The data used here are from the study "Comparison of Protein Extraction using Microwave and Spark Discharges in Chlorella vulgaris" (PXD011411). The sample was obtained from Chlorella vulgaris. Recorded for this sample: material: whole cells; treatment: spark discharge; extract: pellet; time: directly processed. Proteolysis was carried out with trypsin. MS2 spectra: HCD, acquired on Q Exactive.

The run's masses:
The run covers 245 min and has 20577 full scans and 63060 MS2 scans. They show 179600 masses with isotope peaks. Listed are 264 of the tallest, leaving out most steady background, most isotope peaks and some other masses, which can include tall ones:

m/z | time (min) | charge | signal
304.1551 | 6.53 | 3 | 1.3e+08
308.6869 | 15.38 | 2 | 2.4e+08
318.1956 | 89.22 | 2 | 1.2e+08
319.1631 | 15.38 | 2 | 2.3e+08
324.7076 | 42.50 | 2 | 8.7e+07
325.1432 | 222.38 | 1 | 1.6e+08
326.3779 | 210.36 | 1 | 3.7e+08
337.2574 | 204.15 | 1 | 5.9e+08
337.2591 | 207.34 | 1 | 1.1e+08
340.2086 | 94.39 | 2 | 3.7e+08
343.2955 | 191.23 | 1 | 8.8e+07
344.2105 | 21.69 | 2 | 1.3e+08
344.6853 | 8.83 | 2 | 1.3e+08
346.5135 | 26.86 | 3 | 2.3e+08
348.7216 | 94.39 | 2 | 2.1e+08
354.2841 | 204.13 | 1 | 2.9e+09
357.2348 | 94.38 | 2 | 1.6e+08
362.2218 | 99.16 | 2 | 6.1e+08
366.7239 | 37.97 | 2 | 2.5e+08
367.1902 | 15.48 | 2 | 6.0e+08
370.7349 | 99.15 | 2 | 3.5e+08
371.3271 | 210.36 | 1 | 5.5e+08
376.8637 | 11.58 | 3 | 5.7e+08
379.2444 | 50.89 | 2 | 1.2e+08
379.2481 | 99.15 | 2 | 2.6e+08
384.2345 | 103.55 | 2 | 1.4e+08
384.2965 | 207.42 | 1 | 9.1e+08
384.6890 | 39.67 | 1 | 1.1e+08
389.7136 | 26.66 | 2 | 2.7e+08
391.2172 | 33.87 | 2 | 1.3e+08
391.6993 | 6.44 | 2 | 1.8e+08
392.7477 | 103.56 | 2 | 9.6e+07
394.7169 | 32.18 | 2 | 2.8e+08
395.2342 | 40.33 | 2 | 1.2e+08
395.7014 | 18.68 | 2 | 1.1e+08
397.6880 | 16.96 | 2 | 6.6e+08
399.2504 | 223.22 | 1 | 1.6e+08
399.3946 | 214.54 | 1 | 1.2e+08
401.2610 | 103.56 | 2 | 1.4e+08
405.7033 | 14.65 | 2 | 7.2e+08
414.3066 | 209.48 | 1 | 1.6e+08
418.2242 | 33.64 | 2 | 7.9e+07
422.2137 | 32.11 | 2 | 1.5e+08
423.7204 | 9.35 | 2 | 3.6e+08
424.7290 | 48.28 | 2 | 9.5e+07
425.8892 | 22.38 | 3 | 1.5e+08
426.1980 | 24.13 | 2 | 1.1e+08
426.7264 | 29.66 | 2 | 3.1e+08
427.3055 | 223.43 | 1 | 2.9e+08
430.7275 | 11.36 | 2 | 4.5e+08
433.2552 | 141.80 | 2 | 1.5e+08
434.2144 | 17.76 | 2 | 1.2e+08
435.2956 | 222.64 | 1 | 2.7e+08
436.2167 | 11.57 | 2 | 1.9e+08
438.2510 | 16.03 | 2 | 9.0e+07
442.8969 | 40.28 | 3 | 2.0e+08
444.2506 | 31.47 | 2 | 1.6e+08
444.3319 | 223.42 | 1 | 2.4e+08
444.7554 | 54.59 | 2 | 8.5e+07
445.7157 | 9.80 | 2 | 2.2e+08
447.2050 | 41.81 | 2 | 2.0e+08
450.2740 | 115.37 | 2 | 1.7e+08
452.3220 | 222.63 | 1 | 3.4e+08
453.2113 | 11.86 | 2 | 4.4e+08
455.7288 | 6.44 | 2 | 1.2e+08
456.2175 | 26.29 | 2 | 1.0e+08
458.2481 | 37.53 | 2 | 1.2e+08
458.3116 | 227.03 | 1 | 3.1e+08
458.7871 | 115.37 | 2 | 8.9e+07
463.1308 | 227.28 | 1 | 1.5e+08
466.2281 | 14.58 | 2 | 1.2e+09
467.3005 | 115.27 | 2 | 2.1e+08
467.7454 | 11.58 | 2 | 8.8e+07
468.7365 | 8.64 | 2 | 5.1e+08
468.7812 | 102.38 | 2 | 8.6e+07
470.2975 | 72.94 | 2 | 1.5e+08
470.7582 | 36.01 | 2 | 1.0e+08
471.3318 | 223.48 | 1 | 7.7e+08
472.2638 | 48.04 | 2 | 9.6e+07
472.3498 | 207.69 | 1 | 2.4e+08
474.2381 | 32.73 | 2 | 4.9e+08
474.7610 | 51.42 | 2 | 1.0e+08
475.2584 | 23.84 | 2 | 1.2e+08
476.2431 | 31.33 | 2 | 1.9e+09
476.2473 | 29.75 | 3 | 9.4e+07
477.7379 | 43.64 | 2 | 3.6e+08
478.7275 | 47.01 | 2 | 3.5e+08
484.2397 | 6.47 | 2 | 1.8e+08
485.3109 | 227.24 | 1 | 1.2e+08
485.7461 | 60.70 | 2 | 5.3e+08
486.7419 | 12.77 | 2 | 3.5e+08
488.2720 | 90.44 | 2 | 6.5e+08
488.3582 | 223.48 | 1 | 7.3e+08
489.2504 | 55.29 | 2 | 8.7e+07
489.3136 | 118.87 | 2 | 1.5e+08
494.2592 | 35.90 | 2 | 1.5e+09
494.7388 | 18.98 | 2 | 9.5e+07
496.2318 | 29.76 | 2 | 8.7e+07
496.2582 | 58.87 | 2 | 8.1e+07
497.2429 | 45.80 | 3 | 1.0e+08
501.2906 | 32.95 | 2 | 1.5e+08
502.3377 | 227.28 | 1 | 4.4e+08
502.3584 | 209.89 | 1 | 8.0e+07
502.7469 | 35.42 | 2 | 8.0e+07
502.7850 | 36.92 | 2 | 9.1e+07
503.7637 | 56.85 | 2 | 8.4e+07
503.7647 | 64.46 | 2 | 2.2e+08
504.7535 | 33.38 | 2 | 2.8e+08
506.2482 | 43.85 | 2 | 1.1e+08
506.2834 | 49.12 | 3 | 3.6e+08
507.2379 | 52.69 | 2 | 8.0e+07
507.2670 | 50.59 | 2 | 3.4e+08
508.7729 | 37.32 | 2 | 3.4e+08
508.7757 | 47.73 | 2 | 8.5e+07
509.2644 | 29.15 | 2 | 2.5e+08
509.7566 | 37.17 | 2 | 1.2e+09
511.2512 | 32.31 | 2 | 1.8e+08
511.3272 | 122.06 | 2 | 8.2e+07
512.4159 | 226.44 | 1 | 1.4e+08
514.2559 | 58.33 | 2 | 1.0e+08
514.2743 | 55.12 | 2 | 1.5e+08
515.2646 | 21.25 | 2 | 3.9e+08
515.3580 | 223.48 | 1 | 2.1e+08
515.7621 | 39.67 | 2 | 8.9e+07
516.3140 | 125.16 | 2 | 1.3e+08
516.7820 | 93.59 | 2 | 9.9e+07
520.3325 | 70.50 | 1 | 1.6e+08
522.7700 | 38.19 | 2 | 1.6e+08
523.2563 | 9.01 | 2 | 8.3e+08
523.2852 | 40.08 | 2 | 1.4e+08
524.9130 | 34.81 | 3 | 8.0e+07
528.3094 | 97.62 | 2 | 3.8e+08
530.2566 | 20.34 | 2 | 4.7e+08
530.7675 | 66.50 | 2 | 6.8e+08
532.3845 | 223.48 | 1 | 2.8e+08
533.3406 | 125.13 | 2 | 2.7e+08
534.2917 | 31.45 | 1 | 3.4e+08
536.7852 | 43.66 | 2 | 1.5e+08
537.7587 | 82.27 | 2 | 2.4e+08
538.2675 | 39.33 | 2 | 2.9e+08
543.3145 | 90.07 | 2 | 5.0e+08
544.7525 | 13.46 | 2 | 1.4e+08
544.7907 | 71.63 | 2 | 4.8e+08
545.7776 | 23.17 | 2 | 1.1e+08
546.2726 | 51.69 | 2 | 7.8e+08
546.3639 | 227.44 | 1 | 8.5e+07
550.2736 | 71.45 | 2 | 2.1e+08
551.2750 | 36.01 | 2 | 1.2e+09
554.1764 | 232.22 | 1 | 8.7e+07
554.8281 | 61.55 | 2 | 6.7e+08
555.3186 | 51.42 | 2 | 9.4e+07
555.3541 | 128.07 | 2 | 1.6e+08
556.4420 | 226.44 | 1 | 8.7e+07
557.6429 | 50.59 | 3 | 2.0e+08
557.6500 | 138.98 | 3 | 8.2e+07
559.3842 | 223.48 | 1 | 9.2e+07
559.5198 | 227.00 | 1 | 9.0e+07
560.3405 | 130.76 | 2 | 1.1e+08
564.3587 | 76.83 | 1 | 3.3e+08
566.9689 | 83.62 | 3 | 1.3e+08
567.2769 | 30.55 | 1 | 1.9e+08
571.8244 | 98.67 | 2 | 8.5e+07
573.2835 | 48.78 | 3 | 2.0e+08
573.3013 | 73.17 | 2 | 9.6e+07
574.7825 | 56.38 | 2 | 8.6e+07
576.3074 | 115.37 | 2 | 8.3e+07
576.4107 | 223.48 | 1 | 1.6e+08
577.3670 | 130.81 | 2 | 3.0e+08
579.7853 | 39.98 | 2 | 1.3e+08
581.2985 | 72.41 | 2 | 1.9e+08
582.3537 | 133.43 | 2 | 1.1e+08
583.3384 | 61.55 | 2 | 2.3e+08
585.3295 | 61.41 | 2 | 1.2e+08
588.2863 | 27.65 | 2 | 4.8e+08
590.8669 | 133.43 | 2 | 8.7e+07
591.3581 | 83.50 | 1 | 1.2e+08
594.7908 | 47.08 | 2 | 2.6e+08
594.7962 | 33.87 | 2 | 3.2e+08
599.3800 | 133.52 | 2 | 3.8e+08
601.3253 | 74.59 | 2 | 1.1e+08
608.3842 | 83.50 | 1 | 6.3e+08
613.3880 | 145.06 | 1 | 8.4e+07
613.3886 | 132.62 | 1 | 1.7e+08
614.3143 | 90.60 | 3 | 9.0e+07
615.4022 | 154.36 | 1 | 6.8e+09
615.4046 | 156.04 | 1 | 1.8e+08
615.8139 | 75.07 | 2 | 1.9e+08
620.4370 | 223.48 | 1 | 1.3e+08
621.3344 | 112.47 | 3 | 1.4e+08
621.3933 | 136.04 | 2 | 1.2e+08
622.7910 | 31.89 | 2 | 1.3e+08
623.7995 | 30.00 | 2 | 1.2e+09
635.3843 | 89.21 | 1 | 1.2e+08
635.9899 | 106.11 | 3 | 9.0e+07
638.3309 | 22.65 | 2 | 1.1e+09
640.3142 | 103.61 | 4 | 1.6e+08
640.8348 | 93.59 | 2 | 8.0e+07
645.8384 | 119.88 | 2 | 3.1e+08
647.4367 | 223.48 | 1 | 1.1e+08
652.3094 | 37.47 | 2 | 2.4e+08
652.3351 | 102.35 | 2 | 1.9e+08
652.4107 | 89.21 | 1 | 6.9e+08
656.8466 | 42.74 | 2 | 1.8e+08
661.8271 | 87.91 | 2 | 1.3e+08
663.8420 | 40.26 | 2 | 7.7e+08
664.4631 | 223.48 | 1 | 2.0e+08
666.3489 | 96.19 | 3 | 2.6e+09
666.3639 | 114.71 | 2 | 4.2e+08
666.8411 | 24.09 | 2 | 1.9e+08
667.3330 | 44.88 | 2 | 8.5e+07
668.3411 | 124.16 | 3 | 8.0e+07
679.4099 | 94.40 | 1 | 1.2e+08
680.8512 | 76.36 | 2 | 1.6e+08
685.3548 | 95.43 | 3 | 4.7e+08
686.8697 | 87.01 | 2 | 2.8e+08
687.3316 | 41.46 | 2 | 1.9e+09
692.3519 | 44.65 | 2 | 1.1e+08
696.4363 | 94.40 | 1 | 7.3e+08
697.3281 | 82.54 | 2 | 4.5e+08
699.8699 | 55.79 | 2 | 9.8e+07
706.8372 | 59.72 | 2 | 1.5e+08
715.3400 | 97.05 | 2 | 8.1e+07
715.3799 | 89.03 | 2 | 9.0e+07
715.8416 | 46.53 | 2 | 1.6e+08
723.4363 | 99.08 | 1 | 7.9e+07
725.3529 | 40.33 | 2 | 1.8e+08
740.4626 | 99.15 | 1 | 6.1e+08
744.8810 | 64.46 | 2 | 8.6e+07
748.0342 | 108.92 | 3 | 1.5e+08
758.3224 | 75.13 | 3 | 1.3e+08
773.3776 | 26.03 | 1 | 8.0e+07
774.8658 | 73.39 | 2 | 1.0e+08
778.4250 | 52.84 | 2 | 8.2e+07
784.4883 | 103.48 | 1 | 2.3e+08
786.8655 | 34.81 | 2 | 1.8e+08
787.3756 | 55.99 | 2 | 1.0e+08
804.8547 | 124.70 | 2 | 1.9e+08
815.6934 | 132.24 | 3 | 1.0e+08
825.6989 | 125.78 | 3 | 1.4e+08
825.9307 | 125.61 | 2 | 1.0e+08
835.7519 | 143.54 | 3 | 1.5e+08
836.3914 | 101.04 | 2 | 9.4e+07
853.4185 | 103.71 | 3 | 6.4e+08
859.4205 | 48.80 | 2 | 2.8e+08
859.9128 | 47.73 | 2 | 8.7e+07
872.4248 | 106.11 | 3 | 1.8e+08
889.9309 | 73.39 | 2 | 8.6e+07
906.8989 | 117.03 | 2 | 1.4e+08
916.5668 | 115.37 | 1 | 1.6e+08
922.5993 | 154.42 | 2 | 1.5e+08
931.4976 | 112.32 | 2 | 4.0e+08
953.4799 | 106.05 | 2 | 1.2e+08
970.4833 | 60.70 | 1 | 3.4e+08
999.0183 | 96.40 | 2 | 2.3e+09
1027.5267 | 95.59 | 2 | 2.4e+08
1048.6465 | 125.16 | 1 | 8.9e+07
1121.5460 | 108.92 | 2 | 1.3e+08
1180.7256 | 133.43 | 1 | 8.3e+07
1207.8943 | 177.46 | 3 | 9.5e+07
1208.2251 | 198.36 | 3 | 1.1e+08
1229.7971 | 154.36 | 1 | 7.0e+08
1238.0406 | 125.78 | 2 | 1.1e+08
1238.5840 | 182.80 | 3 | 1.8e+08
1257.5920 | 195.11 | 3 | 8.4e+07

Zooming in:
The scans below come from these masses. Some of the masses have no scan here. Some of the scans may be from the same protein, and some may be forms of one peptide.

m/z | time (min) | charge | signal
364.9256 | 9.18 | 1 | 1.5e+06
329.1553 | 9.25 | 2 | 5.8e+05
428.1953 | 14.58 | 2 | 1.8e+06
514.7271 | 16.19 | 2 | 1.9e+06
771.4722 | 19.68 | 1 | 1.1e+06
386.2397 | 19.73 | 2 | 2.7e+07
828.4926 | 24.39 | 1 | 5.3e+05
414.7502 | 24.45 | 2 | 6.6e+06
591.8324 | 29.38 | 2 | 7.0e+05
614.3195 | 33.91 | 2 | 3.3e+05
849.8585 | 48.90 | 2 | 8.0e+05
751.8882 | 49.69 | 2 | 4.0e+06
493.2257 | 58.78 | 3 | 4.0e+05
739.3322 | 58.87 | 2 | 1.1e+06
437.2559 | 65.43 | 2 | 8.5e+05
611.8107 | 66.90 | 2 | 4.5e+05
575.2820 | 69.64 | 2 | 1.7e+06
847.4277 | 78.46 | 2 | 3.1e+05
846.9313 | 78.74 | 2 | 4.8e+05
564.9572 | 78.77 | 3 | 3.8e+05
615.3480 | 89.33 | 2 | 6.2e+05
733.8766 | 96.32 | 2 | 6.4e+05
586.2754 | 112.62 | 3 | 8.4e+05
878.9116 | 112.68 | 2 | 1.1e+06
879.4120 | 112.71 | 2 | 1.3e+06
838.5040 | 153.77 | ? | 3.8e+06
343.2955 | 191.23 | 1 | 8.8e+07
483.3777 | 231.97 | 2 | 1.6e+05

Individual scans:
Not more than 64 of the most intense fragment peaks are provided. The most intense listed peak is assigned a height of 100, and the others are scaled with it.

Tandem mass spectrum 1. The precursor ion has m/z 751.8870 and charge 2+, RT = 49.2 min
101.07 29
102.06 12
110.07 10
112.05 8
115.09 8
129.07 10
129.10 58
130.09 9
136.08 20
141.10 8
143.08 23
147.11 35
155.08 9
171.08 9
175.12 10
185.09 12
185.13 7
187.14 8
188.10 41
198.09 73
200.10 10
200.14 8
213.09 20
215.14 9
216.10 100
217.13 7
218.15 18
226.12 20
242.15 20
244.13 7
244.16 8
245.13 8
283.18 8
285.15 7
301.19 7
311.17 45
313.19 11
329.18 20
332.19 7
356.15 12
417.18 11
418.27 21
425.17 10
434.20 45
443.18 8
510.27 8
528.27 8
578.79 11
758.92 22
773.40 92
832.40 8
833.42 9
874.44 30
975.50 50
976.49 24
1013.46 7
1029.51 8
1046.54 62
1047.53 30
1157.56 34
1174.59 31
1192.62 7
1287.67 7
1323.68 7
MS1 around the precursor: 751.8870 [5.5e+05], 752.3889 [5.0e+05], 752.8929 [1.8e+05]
Labelled peaks: {"147.11": "y1", "218.15": "y2", "418.27": "y4", "773.40": "y7", "975.50": "y9", "1046.54": "y10", "1174.59": "y11", "1287.67": "y12", "216.10": "b2", "329.18": "b3", "129.10": "y1-H2O", "130.09": "y1-NH3", "200.14": "y2-H2O", "1029.51": "y10-NH3", "1157.56": "y11-NH3", "578.79": "y11-H2O^2", "198.09": "b2-H2O", "311.17": "b3-H2O", "510.27": "b5-H2O", "188.10": "a2", "301.19": "a3", "185.13": "int LA", "187.14": "int TI-CO", "200.10": "int QA", "215.14": "int TI", "242.15": "int IQ", "313.19": "int IQA", "356.15": "int PEE", "443.18": "int PEES", "101.07": "imm(Q)", "102.06": "imm(E)"}
Rank 1: NTIQATTPEESLAK
Match confidence: 0.99
From: Uncharacterized protein (D9Q98_008086, A0A9D4TG05)

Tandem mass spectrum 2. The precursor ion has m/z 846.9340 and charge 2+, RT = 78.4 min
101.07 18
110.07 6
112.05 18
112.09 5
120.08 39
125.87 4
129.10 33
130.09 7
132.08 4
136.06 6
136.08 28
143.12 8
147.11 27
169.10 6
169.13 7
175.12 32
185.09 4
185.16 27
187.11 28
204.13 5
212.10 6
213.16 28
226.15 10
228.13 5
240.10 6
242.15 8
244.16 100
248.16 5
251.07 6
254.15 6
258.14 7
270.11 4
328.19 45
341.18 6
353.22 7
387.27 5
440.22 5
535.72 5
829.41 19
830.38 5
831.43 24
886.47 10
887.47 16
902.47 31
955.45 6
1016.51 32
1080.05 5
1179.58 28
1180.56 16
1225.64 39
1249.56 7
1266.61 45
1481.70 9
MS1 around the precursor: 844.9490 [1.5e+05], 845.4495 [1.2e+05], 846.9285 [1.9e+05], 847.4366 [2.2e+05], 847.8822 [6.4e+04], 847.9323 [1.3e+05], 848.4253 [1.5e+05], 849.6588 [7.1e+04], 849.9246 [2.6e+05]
Labelled peaks: {"175.12": "y1", "387.27": "y3", "831.43": "y7", "902.47": "y8", "1016.51": "y9", "1179.58": "y10", "1266.61": "y11", "213.16": "b2", "328.19": "b3", "1249.56": "y11-NH3", "185.16": "a2", "112.09": "imm(R-NH3)", "136.08": "imm(Y)"}
Rank 1: VLDVSYNASNNELVR
Match confidence: 0.99
From: 40S ribosomal protein S8 (D9Q98_010456, A0A9D4TS16)

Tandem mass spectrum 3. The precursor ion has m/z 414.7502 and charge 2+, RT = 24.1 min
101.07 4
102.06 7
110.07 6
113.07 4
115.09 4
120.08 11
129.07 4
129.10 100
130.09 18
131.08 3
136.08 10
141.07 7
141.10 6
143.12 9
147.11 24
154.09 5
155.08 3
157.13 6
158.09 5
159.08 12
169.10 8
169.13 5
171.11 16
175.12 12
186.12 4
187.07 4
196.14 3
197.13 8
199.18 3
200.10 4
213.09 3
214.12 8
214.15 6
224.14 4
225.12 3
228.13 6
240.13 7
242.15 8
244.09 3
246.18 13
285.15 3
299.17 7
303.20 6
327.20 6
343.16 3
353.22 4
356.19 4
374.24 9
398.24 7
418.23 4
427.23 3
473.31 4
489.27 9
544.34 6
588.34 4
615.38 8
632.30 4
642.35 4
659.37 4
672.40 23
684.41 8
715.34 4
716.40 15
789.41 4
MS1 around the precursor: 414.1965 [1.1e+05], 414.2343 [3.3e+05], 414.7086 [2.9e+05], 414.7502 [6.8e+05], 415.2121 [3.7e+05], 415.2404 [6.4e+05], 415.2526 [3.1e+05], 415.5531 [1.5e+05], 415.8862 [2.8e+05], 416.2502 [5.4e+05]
Labelled peaks: {"147.11": "y1", "246.18": "y2", "303.20": "y3", "374.24": "y4", "473.31": "y5", "544.34": "y6", "615.38": "y7", "672.40": "y8", "214.12": "b2", "285.15": "b3", "356.19": "b4", "130.09": "y1-NH3", "129.10": "a1", "186.12": "a2", "101.07": "int GA-CO", "129.07": "int GA", "143.12": "int AV-CO", "171.11": "int AV", "200.10": "int GAA", "228.13": "int VAG", "242.15": "int AAV", "299.17": "int GAAV", "327.20": "int VAGV"}
Rank 1: [+57.0215]-VGAAVAGVK
Match confidence: 0.85
From: Uncharacterized protein (D9Q98_005815, A0A9D4TWF4)

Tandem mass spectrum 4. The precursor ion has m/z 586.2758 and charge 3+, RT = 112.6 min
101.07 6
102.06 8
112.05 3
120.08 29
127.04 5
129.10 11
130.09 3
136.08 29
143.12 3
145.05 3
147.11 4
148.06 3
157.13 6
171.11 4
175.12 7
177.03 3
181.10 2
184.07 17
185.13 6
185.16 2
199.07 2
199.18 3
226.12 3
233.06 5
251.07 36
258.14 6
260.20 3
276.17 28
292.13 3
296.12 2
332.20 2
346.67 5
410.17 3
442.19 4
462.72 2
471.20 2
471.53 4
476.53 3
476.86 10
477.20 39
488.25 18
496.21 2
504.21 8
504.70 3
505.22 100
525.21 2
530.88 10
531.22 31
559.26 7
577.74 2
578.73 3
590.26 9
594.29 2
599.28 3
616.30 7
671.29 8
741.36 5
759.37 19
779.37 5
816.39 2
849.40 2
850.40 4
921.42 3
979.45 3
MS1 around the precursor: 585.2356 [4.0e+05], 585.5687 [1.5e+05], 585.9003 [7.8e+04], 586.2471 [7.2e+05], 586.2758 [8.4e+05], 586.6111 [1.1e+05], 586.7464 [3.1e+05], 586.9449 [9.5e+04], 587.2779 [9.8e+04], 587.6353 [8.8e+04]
Labelled peaks: {"175.12": "y1", "276.17": "y2", "488.25": "y4", "616.30": "y5", "779.37": "y6", "850.40": "y7", "979.45": "y8", "185.13": "b2", "332.20": "b3", "594.29": "b5", "599.28": "y5-NH3", "157.13": "a2", "410.17": "int FFD", "504.21": "int YQPD", "101.07": "imm(Q)", "102.06": "imm(E)", "120.08": "imm(F)", "136.08": "imm(Y)"}
Rank 1: LAFFDPSEAYQPDTR
Match confidence: 0.99
From: Uncharacterized protein (D9Q98_007705, A0A9D4YTM5)

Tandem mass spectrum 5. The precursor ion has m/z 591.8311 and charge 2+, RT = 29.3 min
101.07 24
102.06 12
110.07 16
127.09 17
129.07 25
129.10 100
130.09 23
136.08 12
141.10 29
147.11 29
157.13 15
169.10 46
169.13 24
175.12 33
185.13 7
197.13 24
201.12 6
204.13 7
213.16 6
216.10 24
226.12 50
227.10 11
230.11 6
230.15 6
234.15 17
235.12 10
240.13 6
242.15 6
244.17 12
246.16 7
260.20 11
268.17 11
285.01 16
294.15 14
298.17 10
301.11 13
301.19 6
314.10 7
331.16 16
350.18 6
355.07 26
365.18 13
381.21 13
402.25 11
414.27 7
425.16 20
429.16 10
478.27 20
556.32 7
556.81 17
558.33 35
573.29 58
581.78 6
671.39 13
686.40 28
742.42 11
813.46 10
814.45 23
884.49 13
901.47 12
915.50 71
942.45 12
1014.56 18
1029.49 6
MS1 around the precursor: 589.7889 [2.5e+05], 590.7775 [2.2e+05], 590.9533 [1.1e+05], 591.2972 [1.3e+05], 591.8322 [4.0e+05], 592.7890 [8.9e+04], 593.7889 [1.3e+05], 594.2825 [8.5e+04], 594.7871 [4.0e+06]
Labelled peaks: {"175.12": "y1", "246.16": "y2", "402.25": "y4", "558.33": "y6", "686.40": "y7", "814.45": "y8", "915.50": "y9", "169.10": "b2", "268.17": "b3", "141.10": "a2", "298.17": "int PVT", "101.07": "imm(Q)"}
Rank 1: APVTQQGVGVAR
Match confidence: 0.99
From: Uncharacterized protein (D9Q98_007705, A0A9D4YTM5)

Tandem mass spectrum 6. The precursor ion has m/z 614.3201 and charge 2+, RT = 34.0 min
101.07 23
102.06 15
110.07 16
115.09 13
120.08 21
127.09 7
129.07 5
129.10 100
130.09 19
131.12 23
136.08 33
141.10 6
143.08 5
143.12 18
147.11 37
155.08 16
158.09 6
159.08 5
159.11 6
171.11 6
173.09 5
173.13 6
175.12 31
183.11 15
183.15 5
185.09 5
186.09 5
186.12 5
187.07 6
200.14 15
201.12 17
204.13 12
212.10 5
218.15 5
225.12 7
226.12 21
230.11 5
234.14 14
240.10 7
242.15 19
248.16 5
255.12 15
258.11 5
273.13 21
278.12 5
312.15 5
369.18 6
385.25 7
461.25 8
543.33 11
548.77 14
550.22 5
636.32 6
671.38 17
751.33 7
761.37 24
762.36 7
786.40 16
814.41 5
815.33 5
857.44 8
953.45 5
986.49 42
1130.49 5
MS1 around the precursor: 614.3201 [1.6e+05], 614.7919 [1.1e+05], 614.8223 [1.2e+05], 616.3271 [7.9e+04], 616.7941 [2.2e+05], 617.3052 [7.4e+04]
Labelled peaks: {"175.12": "y1", "385.25": "y3", "543.33": "y5", "671.38": "y6", "786.40": "y7", "857.44": "y8", "986.49": "y9", "242.15": "b2", "158.09": "y1-NH3", "548.77": "y10-H2O^2", "225.12": "b2-NH3", "101.07": "imm(Q)", "102.06": "imm(E)"}
Rank 1: IQEADQSAPLR
Match confidence: 0.98
From: Prolyl endopeptidase (D9Q98_008705, A0A9D4YUH2)

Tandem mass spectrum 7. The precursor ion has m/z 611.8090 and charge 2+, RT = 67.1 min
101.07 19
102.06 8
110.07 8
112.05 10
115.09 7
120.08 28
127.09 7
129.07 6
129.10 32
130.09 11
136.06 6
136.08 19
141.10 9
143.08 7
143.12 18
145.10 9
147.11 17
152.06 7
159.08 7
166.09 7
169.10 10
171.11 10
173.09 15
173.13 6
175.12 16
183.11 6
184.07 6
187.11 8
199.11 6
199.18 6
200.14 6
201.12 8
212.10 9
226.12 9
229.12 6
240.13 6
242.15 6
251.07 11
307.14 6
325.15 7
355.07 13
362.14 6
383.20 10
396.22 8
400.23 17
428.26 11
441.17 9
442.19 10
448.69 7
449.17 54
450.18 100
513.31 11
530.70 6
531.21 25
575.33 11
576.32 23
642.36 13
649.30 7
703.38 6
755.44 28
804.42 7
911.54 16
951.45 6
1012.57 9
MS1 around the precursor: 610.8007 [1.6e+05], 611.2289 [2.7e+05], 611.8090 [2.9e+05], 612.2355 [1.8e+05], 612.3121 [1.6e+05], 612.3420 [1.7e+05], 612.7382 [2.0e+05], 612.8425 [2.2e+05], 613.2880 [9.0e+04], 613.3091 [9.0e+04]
Labelled peaks: {"147.11": "y1", "576.32": "y6", "804.42": "y8", "951.45": "y9", "173.09": "b2", "129.10": "y1-H2O", "130.09": "y1-NH3", "200.14": "y2-H2O", "201.12": "y2-NH3", "145.10": "a2", "120.08": "imm(F)"}
Rank 1: TAVM[+15.9949]DIPFGGAK
Match confidence: 0.90
From: Glutamate dehydrogenase (D9Q98_007348, A0A9D4TLX7)

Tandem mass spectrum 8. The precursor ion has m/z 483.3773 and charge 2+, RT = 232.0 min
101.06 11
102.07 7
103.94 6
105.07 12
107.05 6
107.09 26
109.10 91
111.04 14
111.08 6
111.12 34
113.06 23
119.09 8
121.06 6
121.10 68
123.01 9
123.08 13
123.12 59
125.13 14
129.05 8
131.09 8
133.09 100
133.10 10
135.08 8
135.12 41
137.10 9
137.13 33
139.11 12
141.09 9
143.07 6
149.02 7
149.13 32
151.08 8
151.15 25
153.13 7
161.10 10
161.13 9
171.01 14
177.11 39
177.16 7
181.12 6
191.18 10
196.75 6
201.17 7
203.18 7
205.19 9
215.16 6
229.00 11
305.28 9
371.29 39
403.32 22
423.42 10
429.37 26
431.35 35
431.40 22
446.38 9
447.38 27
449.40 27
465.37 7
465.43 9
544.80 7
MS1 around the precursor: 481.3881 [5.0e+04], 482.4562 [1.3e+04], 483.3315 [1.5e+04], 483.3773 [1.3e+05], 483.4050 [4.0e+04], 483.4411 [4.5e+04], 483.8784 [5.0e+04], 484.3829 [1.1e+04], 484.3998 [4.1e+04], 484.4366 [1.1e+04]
Labelled peaks: none made
Rank 1: no peptide assigned

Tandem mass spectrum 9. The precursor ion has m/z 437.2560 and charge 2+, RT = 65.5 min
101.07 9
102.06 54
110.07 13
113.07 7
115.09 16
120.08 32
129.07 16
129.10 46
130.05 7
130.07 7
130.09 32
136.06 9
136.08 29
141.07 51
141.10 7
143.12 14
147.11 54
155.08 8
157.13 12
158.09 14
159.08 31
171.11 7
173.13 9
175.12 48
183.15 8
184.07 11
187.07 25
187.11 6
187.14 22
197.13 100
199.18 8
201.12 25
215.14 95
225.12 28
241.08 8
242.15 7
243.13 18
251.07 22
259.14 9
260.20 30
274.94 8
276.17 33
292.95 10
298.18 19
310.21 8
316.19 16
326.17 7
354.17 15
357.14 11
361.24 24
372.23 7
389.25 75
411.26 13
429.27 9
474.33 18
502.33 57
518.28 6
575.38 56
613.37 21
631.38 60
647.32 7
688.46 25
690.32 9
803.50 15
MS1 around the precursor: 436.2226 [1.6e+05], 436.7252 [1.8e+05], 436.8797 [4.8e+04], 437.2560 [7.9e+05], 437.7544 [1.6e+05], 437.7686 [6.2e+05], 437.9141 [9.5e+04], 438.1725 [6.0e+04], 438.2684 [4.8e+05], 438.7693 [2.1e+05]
Labelled peaks: {"175.12": "y1", "276.17": "y2", "389.25": "y3", "502.33": "y4", "631.38": "y5", "243.13": "b2", "158.09": "y1-NH3", "259.14": "y2-NH3", "372.23": "y3-NH3", "613.37": "y5-H2O", "225.12": "b2-H2O", "354.17": "b3-H2O", "102.06": "a1", "215.14": "a2"}
Rank 1: ELEILTR
Match confidence: 0.99
From: Glutamate dehydrogenase (D9Q98_007348, A0A9D4TLX7)
Likely also present: ADITLTIK [z=2] - y1 147.11, b2 187.07, y2 260.20, y3 361.24, y4 474.33, y5 575.38, y6 688.46

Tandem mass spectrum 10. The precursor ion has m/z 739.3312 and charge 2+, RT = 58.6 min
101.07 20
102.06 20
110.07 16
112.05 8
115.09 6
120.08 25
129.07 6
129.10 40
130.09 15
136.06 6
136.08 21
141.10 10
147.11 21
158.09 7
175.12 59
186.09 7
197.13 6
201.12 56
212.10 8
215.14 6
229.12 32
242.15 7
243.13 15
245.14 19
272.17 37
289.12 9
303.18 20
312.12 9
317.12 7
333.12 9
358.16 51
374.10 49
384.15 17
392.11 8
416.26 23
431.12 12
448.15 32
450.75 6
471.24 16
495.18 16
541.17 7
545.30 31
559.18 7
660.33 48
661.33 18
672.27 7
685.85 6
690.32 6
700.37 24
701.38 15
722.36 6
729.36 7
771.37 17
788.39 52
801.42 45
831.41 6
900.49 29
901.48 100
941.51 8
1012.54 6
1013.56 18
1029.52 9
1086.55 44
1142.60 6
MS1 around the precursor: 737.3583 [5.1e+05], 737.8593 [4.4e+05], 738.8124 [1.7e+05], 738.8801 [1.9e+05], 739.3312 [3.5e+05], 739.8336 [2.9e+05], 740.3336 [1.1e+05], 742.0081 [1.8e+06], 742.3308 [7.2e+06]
Labelled peaks: {"175.12": "y1", "303.18": "y2", "416.26": "y3", "545.30": "y4", "660.33": "y5", "788.39": "y6", "901.48": "y7", "1029.52": "y8", "1086.55": "y9", "392.11": "b3", "158.09": "y1-NH3", "771.37": "y6-NH3", "374.10": "b3-H2O", "431.12": "b4-H2O", "559.18": "b5-H2O", "672.27": "b6-H2O", "102.06": "a1", "186.09": "int GQ", "215.14": "int EL-CO", "242.15": "int QL", "243.13": "int EL", "333.12": "int M[+15.9949]GQ", "358.16": "int DEL", "448.15": "int DM[+15.9949]GQ", "101.07": "imm(Q)"}
Rank 1: EDM[+15.9949]GQLQDELQR
Match confidence: 0.99
From: Glutaredoxin domain-containing protein (D9Q98_006879, A0A9D4YUK9)

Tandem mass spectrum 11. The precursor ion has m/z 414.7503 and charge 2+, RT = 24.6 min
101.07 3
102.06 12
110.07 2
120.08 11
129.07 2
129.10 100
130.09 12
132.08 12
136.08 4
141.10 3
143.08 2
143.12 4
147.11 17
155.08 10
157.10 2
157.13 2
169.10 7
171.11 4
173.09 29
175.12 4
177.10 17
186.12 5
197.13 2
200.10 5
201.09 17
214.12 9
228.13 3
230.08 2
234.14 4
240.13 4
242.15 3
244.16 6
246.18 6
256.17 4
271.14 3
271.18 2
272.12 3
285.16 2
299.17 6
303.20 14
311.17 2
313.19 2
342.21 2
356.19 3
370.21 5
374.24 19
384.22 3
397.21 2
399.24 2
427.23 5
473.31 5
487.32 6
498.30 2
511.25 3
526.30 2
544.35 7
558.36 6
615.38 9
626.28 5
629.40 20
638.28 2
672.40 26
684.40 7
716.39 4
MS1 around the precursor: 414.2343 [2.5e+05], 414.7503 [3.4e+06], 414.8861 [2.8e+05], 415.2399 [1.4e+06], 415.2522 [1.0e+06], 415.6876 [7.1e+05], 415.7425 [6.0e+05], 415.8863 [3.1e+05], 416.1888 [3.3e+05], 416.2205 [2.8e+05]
The same precursor as scan 3. The peaks in common include scan 3's y1, y2, y3, y4, y5, y6, y7 and y8.
Labelled peaks: {"147.11": "y1", "246.18": "y2", "303.20": "y3", "374.24": "y4", "473.31": "y5", "544.35": "y6", "615.38": "y7", "672.40": "y8", "157.10": "b1", "214.12": "b2", "285.16": "b3", "356.19": "b4", "526.30": "b6", "130.09": "y1-NH3", "129.10": "a1", "186.12": "a2", "498.30": "a6", "101.07": "int GA-CO", "129.07": "int GA", "143.08": "int AA", "143.12": "int AV-CO", "171.11": "int AV", "200.10": "int GAA", "228.13": "int VAG", "242.15": "int AAV", "299.17": "int GAAV", "313.19": "int AAVA"}
Rank 1: [+57.0215]-VGAAVAGVK
Match confidence: 0.85
From: Uncharacterized protein (D9Q98_005815, A0A9D4TWF4)

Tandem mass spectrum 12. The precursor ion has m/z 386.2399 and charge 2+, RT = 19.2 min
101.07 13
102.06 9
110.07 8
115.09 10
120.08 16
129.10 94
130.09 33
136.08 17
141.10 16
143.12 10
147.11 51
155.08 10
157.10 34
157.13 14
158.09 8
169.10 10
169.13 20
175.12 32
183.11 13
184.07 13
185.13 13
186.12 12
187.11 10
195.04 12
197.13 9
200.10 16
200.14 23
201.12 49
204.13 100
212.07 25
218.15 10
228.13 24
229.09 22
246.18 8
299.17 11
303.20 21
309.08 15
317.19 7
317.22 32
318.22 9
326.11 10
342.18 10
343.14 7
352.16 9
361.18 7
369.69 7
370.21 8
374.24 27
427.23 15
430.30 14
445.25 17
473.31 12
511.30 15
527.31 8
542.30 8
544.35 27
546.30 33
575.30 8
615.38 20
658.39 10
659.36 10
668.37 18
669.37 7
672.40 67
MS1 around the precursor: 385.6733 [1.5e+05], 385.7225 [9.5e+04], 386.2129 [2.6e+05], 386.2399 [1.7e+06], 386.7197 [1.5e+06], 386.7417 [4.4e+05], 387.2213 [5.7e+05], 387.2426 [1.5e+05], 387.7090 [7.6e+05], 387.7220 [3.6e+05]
Compared with scan 3, this peptide measures about 57.02 Da lighter. Shared peaks include that scan's y1, y2, y3, y4, y5, y6, y7 and y8. Shifted by that mass: scan 3's b2 to 157.10, b3 to 228.13, b4 to 299.17.
Labelled peaks: {"147.11": "y1", "246.18": "y2", "303.20": "y3", "374.24": "y4", "473.31": "y5", "544.35": "y6", "615.38": "y7", "672.40": "y8", "157.10": "b2", "228.13": "b3", "299.17": "b4", "130.09": "y1-NH3", "527.31": "y6-NH3", "129.10": "a2", "200.14": "a3", "200.10": "int GAA"}
Rank 1: VGAAVAGVK
Match confidence: 0.99
From: Uncharacterized protein (D9Q98_005815, A0A9D4TWF4)

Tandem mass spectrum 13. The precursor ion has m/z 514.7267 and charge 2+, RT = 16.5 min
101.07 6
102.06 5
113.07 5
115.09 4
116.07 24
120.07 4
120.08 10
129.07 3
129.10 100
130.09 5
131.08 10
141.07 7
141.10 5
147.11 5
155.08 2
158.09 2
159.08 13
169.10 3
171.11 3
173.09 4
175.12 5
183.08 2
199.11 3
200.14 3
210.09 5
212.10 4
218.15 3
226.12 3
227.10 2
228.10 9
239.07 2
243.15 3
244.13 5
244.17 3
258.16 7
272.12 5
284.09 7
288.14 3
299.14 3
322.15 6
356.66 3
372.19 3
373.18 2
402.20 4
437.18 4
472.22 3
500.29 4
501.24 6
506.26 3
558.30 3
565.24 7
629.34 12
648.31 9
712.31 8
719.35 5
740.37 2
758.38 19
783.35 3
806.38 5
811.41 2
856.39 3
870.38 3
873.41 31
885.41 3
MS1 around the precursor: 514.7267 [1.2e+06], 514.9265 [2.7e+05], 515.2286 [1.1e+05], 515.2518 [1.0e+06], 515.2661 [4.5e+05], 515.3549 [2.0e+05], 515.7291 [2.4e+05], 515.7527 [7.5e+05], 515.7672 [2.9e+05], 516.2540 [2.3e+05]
Labelled peaks: {"175.12": "y1", "322.15": "y2", "437.18": "y3", "565.24": "y4", "712.31": "y5", "356.66": "y5^2", "783.35": "y6", "870.38": "y7", "159.08": "b2", "158.09": "y1-NH3", "258.16": "y2-CH4SO", "373.18": "y3-CH4SO", "648.31": "y5-CH4SO", "719.35": "y6-CH4SO", "806.38": "y7-CH4SO", "141.07": "b2-H2O", "228.10": "b3-H2O", "299.14": "b4-H2O", "131.08": "a2", "101.07": "imm(Q)", "120.08": "imm(F)"}
Rank 1: ASSAFQDM[+15.9949]R
Match confidence: 0.99
From: Uncharacterized protein (D9Q98_004698, A0A9D4TQF4)

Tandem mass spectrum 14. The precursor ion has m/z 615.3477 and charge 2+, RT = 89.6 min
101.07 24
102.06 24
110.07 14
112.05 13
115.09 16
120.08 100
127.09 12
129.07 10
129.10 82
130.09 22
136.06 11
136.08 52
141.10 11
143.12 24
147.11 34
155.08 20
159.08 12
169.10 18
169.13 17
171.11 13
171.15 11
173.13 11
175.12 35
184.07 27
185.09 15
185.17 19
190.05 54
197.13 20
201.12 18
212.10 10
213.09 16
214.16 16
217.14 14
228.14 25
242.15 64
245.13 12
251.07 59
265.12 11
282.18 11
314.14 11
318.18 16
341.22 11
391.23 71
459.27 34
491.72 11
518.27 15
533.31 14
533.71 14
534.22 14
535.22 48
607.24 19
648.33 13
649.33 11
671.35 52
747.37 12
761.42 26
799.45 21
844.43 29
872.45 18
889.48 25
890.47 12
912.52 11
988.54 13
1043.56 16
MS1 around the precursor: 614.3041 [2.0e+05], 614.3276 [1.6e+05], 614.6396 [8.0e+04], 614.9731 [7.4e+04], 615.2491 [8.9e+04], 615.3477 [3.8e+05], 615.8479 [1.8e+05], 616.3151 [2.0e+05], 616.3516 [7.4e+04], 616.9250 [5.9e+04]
Labelled peaks: {"147.11": "y1", "391.23": "y3", "533.31": "y5", "648.33": "y6", "761.42": "y7", "889.48": "y8", "988.54": "y9", "129.07": "b2", "242.15": "b3", "341.22": "b4", "129.10": "y1-H2O", "130.09": "y1-NH3", "872.45": "y8-NH3", "101.07": "a2", "214.16": "a3", "120.08": "imm(F)"}
Rank 1: GAIVQIDAAPFK
Match confidence: 0.99
From: 40S ribosomal protein S8 (D9Q98_010456, A0A9D4TS16)

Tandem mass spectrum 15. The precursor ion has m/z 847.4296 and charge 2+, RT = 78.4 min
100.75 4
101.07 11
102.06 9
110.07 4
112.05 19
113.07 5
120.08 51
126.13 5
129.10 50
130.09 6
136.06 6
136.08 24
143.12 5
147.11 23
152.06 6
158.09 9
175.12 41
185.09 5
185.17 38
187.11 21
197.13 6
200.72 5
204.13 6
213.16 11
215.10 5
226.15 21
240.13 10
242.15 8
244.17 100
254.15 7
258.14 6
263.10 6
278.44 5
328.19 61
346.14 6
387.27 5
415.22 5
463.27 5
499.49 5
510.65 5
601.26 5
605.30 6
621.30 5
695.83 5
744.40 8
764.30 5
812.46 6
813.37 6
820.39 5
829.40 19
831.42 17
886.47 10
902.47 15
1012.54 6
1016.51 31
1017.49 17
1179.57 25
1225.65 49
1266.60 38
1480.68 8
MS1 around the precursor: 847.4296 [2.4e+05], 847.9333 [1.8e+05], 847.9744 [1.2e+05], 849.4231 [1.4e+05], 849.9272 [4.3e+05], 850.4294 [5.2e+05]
Labelled peaks: {"175.12": "y1", "387.27": "y3", "744.40": "y6", "831.42": "y7", "902.47": "y8", "1016.51": "y9", "1179.57": "y10", "1266.60": "y11", "1480.68": "y13", "213.16": "b2", "328.19": "b3", "158.09": "y1-NH3", "185.17": "a2", "102.06": "imm(E)", "136.08": "imm(Y)"}
Rank 1: VLDVSYNASNNELVR at M+1
Match confidence: 0.99
From: 40S ribosomal protein S8 (D9Q98_010456, A0A9D4TS16)

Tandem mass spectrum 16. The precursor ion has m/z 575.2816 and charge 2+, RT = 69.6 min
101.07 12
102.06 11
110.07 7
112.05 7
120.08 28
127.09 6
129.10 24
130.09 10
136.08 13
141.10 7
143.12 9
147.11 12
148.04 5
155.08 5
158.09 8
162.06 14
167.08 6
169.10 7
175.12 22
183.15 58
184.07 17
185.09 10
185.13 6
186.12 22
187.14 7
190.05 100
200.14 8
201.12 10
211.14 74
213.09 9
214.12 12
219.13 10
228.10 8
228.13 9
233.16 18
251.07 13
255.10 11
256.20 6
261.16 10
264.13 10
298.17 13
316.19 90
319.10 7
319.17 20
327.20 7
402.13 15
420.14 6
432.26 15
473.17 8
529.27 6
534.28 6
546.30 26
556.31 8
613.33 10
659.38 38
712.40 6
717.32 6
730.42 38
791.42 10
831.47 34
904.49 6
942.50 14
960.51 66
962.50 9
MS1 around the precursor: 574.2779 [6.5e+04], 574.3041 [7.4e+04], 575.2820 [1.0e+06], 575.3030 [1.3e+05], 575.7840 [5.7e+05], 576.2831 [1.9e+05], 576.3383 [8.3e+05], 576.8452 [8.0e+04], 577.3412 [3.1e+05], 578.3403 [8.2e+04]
Labelled peaks: {"175.12": "y1", "319.17": "y3", "432.26": "y4", "546.30": "y5", "659.38": "y6", "730.42": "y7", "831.47": "y8", "960.51": "y9", "190.05": "b1", "319.10": "b2", "420.14": "b3", "158.09": "y1-NH3", "529.27": "y5-NH3", "942.50": "y9-H2O", "255.10": "b2-CH4SO", "402.13": "b3-H2O", "473.17": "b4-H2O", "162.06": "a1", "185.13": "int AL", "200.14": "int LN-CO", "228.13": "int LN", "102.06": "imm(E)"}
Rank 1: [+42.0106]-M[+15.9949]ETALNLGSR
Match confidence: 0.99
From: Uncharacterized protein (D9Q98_007705, A0A9D4YTM5)

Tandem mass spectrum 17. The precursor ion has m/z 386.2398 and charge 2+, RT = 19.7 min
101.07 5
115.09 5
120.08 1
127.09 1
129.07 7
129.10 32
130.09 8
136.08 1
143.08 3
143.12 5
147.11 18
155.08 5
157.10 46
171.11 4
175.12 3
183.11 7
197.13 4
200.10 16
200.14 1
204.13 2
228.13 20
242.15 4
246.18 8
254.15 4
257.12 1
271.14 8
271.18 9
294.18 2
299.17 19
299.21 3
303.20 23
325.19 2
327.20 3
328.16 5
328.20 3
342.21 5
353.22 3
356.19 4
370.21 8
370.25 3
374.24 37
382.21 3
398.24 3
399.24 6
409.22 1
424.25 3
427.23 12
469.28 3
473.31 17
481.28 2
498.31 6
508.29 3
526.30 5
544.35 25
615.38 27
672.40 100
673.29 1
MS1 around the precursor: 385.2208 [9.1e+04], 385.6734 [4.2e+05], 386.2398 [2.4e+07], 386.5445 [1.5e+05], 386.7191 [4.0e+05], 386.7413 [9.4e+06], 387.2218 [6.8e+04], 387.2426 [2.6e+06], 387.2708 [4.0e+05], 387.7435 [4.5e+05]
Same precursor as scan 12. Recurring here: scan 12's y1, y2, y3, y4, y5, y6, y7 and y8.
Labelled peaks: {"147.11": "y1", "246.18": "y2", "303.20": "y3", "374.24": "y4", "473.31": "y5", "544.35": "y6", "615.38": "y7", "672.40": "y8", "157.10": "b2", "228.13": "b3", "299.17": "b4", "398.24": "b5", "469.28": "b6", "526.30": "b7", "130.09": "y1-NH3", "508.29": "b7-H2O", "129.10": "a2", "200.14": "a3", "271.18": "a4", "370.25": "a5", "498.31": "a7", "101.07": "int GA-CO", "115.09": "int AA-CO", "129.07": "int GA", "143.08": "int AA", "143.12": "int AV-CO", "171.11": "int AV", "200.10": "int GAA", "242.15": "int AAV", "327.20": "int VAGV"}
Rank 1: VGAAVAGVK
Match confidence: 0.99
From: Uncharacterized protein (D9Q98_005815, A0A9D4TWF4)

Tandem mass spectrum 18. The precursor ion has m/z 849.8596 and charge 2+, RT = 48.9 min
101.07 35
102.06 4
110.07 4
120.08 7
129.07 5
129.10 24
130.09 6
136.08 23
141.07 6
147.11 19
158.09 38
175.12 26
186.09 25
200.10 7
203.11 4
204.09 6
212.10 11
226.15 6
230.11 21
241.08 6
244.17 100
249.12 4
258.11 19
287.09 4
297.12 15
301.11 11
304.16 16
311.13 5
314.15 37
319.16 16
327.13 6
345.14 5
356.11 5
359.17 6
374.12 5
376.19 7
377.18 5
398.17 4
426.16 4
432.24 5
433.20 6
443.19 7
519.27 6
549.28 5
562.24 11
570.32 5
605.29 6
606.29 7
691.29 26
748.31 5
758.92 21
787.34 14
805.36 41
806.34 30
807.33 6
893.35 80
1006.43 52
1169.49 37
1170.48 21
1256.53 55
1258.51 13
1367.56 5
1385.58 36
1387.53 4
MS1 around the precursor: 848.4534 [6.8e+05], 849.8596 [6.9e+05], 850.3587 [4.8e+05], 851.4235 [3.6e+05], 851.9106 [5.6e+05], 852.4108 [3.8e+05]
Labelled peaks: {"175.12": "y1", "304.16": "y2", "433.20": "y3", "562.24": "y4", "691.29": "y5", "893.35": "y7", "1006.43": "y8", "1169.49": "y9", "1256.53": "y10", "1385.58": "y11", "186.09": "b2", "314.15": "b3", "443.19": "b4", "1367.56": "y11-H2O", "748.31": "y12-H2O^2", "297.12": "b3-NH3", "426.16": "b4-NH3", "158.09": "a2", "200.10": "int AQ", "230.11": "int QE-CO", "258.11": "int QE", "327.13": "int QES-H2O", "345.14": "int QES", "356.11": "int DEE-H2O", "374.12": "int DEE", "101.07": "imm(Q)", "102.06": "imm(E)", "136.08": "imm(Y)"}
Rank 1: NAQESYLSDEEEER
Match confidence: 0.99
From: Uncharacterized protein (D9Q98_004698, A0A9D4TQF4)

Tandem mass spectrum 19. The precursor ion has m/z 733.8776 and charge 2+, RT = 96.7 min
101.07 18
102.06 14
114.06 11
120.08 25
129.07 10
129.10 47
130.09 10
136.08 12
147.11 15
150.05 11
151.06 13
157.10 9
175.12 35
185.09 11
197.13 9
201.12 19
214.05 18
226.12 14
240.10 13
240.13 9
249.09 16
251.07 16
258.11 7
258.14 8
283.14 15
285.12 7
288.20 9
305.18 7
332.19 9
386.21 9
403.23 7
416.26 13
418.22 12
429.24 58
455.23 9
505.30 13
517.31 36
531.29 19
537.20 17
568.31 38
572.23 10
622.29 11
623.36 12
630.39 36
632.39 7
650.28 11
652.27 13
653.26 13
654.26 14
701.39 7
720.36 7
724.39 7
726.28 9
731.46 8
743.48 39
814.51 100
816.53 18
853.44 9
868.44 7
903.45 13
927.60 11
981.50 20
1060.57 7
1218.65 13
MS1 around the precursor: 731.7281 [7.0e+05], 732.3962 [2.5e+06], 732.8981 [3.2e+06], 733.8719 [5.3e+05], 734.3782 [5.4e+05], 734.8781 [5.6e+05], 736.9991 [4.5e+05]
Labelled peaks: {"147.11": "y1", "305.18": "y3", "505.30": "y5", "731.46": "y7", "1060.57": "y10", "1218.65": "y12", "249.09": "b2", "129.10": "y1-H2O", "130.09": "y1-NH3", "201.12": "y2-NH3", "185.09": "b2-CH4SO"}
Rank 1: TM[+15.9949]SADDVLLSLSAK
Match confidence: 0.90
From: Uncharacterized protein (D9Q98_007705, A0A9D4YTM5)

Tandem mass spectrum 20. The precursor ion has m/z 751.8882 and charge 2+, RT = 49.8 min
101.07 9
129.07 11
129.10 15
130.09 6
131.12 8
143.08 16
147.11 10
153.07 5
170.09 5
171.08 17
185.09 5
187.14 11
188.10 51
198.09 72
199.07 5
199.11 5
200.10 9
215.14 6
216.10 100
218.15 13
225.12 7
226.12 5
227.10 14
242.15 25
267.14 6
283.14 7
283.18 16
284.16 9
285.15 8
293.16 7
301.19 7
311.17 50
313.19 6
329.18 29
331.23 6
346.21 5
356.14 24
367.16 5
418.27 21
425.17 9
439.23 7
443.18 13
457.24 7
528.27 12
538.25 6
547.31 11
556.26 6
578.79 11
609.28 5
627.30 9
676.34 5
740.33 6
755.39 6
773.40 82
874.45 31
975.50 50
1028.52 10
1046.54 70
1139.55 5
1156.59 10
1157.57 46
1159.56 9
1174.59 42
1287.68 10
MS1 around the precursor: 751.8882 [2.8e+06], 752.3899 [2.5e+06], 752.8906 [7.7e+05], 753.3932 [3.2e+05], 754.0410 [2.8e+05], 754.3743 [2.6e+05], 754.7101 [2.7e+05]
The same precursor as scan 1. Shared peaks include scan 1's y1, y2, y4, y7, y9, y10, y11 and y12.
Labelled peaks: {"147.11": "y1", "218.15": "y2", "331.23": "y3", "418.27": "y4", "547.31": "y5", "773.40": "y7", "874.45": "y8", "975.50": "y9", "1046.54": "y10", "1174.59": "y11", "1287.68": "y12", "216.10": "b2", "329.18": "b3", "457.24": "b4", "528.27": "b5", "129.10": "y1-H2O", "130.09": "y1-NH3", "755.39": "y7-H2O", "1028.52": "y10-H2O", "1156.59": "y11-H2O", "1157.57": "y11-NH3", "578.79": "y11-H2O^2", "198.09": "b2-H2O", "199.07": "b2-NH3", "311.17": "b3-H2O", "439.23": "b4-H2O", "188.10": "a2", "301.19": "a3", "187.14": "int TI-CO", "199.11": "int TP", "200.10": "int QA", "215.14": "int TI", "227.10": "int PE", "242.15": "int IQ", "313.19": "int IQA", "356.14": "int PEE", "443.18": "int PEES", "556.26": "int PEESL", "627.30": "int PEESLA", "101.07": "imm(Q)"}
Rank 1: NTIQATTPEESLAK
Match confidence: 0.99
From: Uncharacterized protein (D9Q98_008086, A0A9D4TG05)

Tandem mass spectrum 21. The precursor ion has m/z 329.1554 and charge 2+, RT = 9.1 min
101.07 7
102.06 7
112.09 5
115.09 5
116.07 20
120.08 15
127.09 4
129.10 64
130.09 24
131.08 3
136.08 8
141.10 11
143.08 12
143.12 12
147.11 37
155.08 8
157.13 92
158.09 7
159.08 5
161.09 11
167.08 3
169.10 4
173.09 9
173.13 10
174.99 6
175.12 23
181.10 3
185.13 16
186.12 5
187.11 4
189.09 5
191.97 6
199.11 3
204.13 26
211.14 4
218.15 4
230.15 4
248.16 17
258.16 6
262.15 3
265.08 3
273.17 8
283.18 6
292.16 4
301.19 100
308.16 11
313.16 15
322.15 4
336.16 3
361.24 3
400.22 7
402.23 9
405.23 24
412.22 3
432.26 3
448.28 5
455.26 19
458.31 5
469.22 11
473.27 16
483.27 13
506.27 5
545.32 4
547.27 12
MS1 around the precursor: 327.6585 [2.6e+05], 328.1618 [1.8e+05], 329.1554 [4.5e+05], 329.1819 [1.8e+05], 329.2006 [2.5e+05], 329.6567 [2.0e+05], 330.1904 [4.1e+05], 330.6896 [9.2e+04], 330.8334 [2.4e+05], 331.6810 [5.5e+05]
Labelled peaks: none made
Rank 1: unknown

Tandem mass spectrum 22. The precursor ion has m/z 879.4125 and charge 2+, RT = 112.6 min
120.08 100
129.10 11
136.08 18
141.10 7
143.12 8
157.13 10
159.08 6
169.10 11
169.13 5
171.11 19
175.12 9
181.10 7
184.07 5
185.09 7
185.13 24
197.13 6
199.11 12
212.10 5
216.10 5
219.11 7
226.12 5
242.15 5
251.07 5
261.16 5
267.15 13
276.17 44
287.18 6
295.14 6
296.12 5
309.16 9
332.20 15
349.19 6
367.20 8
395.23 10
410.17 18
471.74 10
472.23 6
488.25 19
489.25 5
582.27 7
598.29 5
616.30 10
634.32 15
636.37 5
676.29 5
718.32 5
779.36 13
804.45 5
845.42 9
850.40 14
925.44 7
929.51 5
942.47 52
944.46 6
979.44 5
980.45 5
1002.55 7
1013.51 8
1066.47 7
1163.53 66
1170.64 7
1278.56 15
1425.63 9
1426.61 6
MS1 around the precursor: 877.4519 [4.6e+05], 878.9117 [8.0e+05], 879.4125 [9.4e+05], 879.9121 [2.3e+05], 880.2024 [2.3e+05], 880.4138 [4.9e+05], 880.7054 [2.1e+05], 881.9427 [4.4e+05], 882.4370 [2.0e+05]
Labelled peaks: {"175.12": "y1", "276.17": "y2", "488.25": "y4", "616.30": "y5", "779.36": "y6", "850.40": "y7", "979.44": "y8", "1066.47": "y9", "1163.53": "y10", "582.27": "y10^2", "1278.56": "y11", "1425.63": "y12", "185.13": "b2", "332.20": "b3", "598.29": "y5-H2O", "157.13": "a2", "185.09": "int PS", "219.11": "int AF", "226.12": "int QP", "267.15": "int FF-CO", "295.14": "int FF", "410.17": "int FFD", "676.29": "int PSEAYQ", "120.08": "imm(F)", "136.08": "imm(Y)", "980.45": "y8 M+1"}
Rank 1: LAFFDPSEAYQPDTR at M+1
Match confidence: 0.99
From: Uncharacterized protein (D9Q98_007705, A0A9D4YTM5)

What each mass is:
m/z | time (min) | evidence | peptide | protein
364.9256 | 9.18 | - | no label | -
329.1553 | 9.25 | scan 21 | no label | -
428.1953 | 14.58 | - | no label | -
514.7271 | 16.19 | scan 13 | ASSAFQDM[+15.9949]R | Uncharacterized protein (A0A9D4TQF4)
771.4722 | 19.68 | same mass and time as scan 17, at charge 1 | VGAAVAGVK | Uncharacterized protein (A0A9D4TWF4)
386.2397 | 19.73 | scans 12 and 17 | VGAAVAGVK | Uncharacterized protein (A0A9D4TWF4)
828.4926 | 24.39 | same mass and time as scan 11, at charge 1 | [+57.0215]-VGAAVAGVK | Uncharacterized protein (A0A9D4TWF4)
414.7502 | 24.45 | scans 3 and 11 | [+57.0215]-VGAAVAGVK | Uncharacterized protein (A0A9D4TWF4)
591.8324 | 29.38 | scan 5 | APVTQQGVGVAR | Uncharacterized protein (A0A9D4YTM5)
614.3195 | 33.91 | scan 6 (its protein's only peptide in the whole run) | IQEADQSAPLR | Prolyl endopeptidase (A0A9D4YUH2) (rests on one peptide)
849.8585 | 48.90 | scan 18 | NAQESYLSDEEEER | Uncharacterized protein (A0A9D4TQF4)
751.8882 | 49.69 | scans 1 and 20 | NTIQATTPEESLAK | Uncharacterized protein (A0A9D4TG05)
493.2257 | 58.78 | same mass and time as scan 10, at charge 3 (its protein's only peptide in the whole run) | EDM[+15.9949]GQLQDELQR | Glutaredoxin domain-containing protein (A0A9D4YUK9) (rests on one peptide)
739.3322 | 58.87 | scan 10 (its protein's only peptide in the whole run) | EDM[+15.9949]GQLQDELQR | Glutaredoxin domain-containing protein (A0A9D4YUK9) (rests on one peptide)
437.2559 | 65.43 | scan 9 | ELEILTR | Glutamate dehydrogenase (A0A9D4TLX7)
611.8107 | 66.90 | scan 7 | TAVM[+15.9949]DIPFGGAK | Glutamate dehydrogenase (A0A9D4TLX7)
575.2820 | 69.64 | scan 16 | [+42.0106]-M[+15.9949]ETALNLGSR | Uncharacterized protein (A0A9D4YTM5)
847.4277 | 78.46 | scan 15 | VLDVSYNASNNELVR at M+1 | 40S ribosomal protein S8 (A0A9D4TS16)
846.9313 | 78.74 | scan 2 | VLDVSYNASNNELVR | 40S ribosomal protein S8 (A0A9D4TS16)
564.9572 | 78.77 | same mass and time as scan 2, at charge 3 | VLDVSYNASNNELVR | 40S ribosomal protein S8 (A0A9D4TS16)
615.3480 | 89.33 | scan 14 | GAIVQIDAAPFK | 40S ribosomal protein S8 (A0A9D4TS16)
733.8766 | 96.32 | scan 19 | TM[+15.9949]SADDVLLSLSAK | Uncharacterized protein (A0A9D4YTM5)
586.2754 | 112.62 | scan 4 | LAFFDPSEAYQPDTR | Uncharacterized protein (A0A9D4YTM5)
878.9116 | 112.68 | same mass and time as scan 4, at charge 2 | LAFFDPSEAYQPDTR | Uncharacterized protein (A0A9D4YTM5)
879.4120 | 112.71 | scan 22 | LAFFDPSEAYQPDTR at M+1 | Uncharacterized protein (A0A9D4YTM5)
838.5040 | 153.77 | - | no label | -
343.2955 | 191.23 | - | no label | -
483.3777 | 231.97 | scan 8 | no label | -

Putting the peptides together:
- Scans 2, 14 and 15: 2 peptides of 40S ribosomal protein S8 (D9Q98_010456, A0A9D4TS16). These scans cover residues 79-93 and 100-111 of its 212 residues.
- Scans 4, 5, 16, 19 and 22: 4 peptides of Uncharacterized protein (D9Q98_007705, A0A9D4YTM5). These scans cover residues 1-10, 58-72, 88-101 and 169-180 of its 206 residues.
- Scans 7 and 9: 2 peptides of Glutamate dehydrogenase (D9Q98_007348, A0A9D4TLX7). These scans cover residues 138-149 and 163-169 of its 458 residues.
- Scans 13 and 18: 2 peptides of Uncharacterized protein (D9Q98_004698, A0A9D4TQF4). These scans cover residues 62-84 of its 143 residues.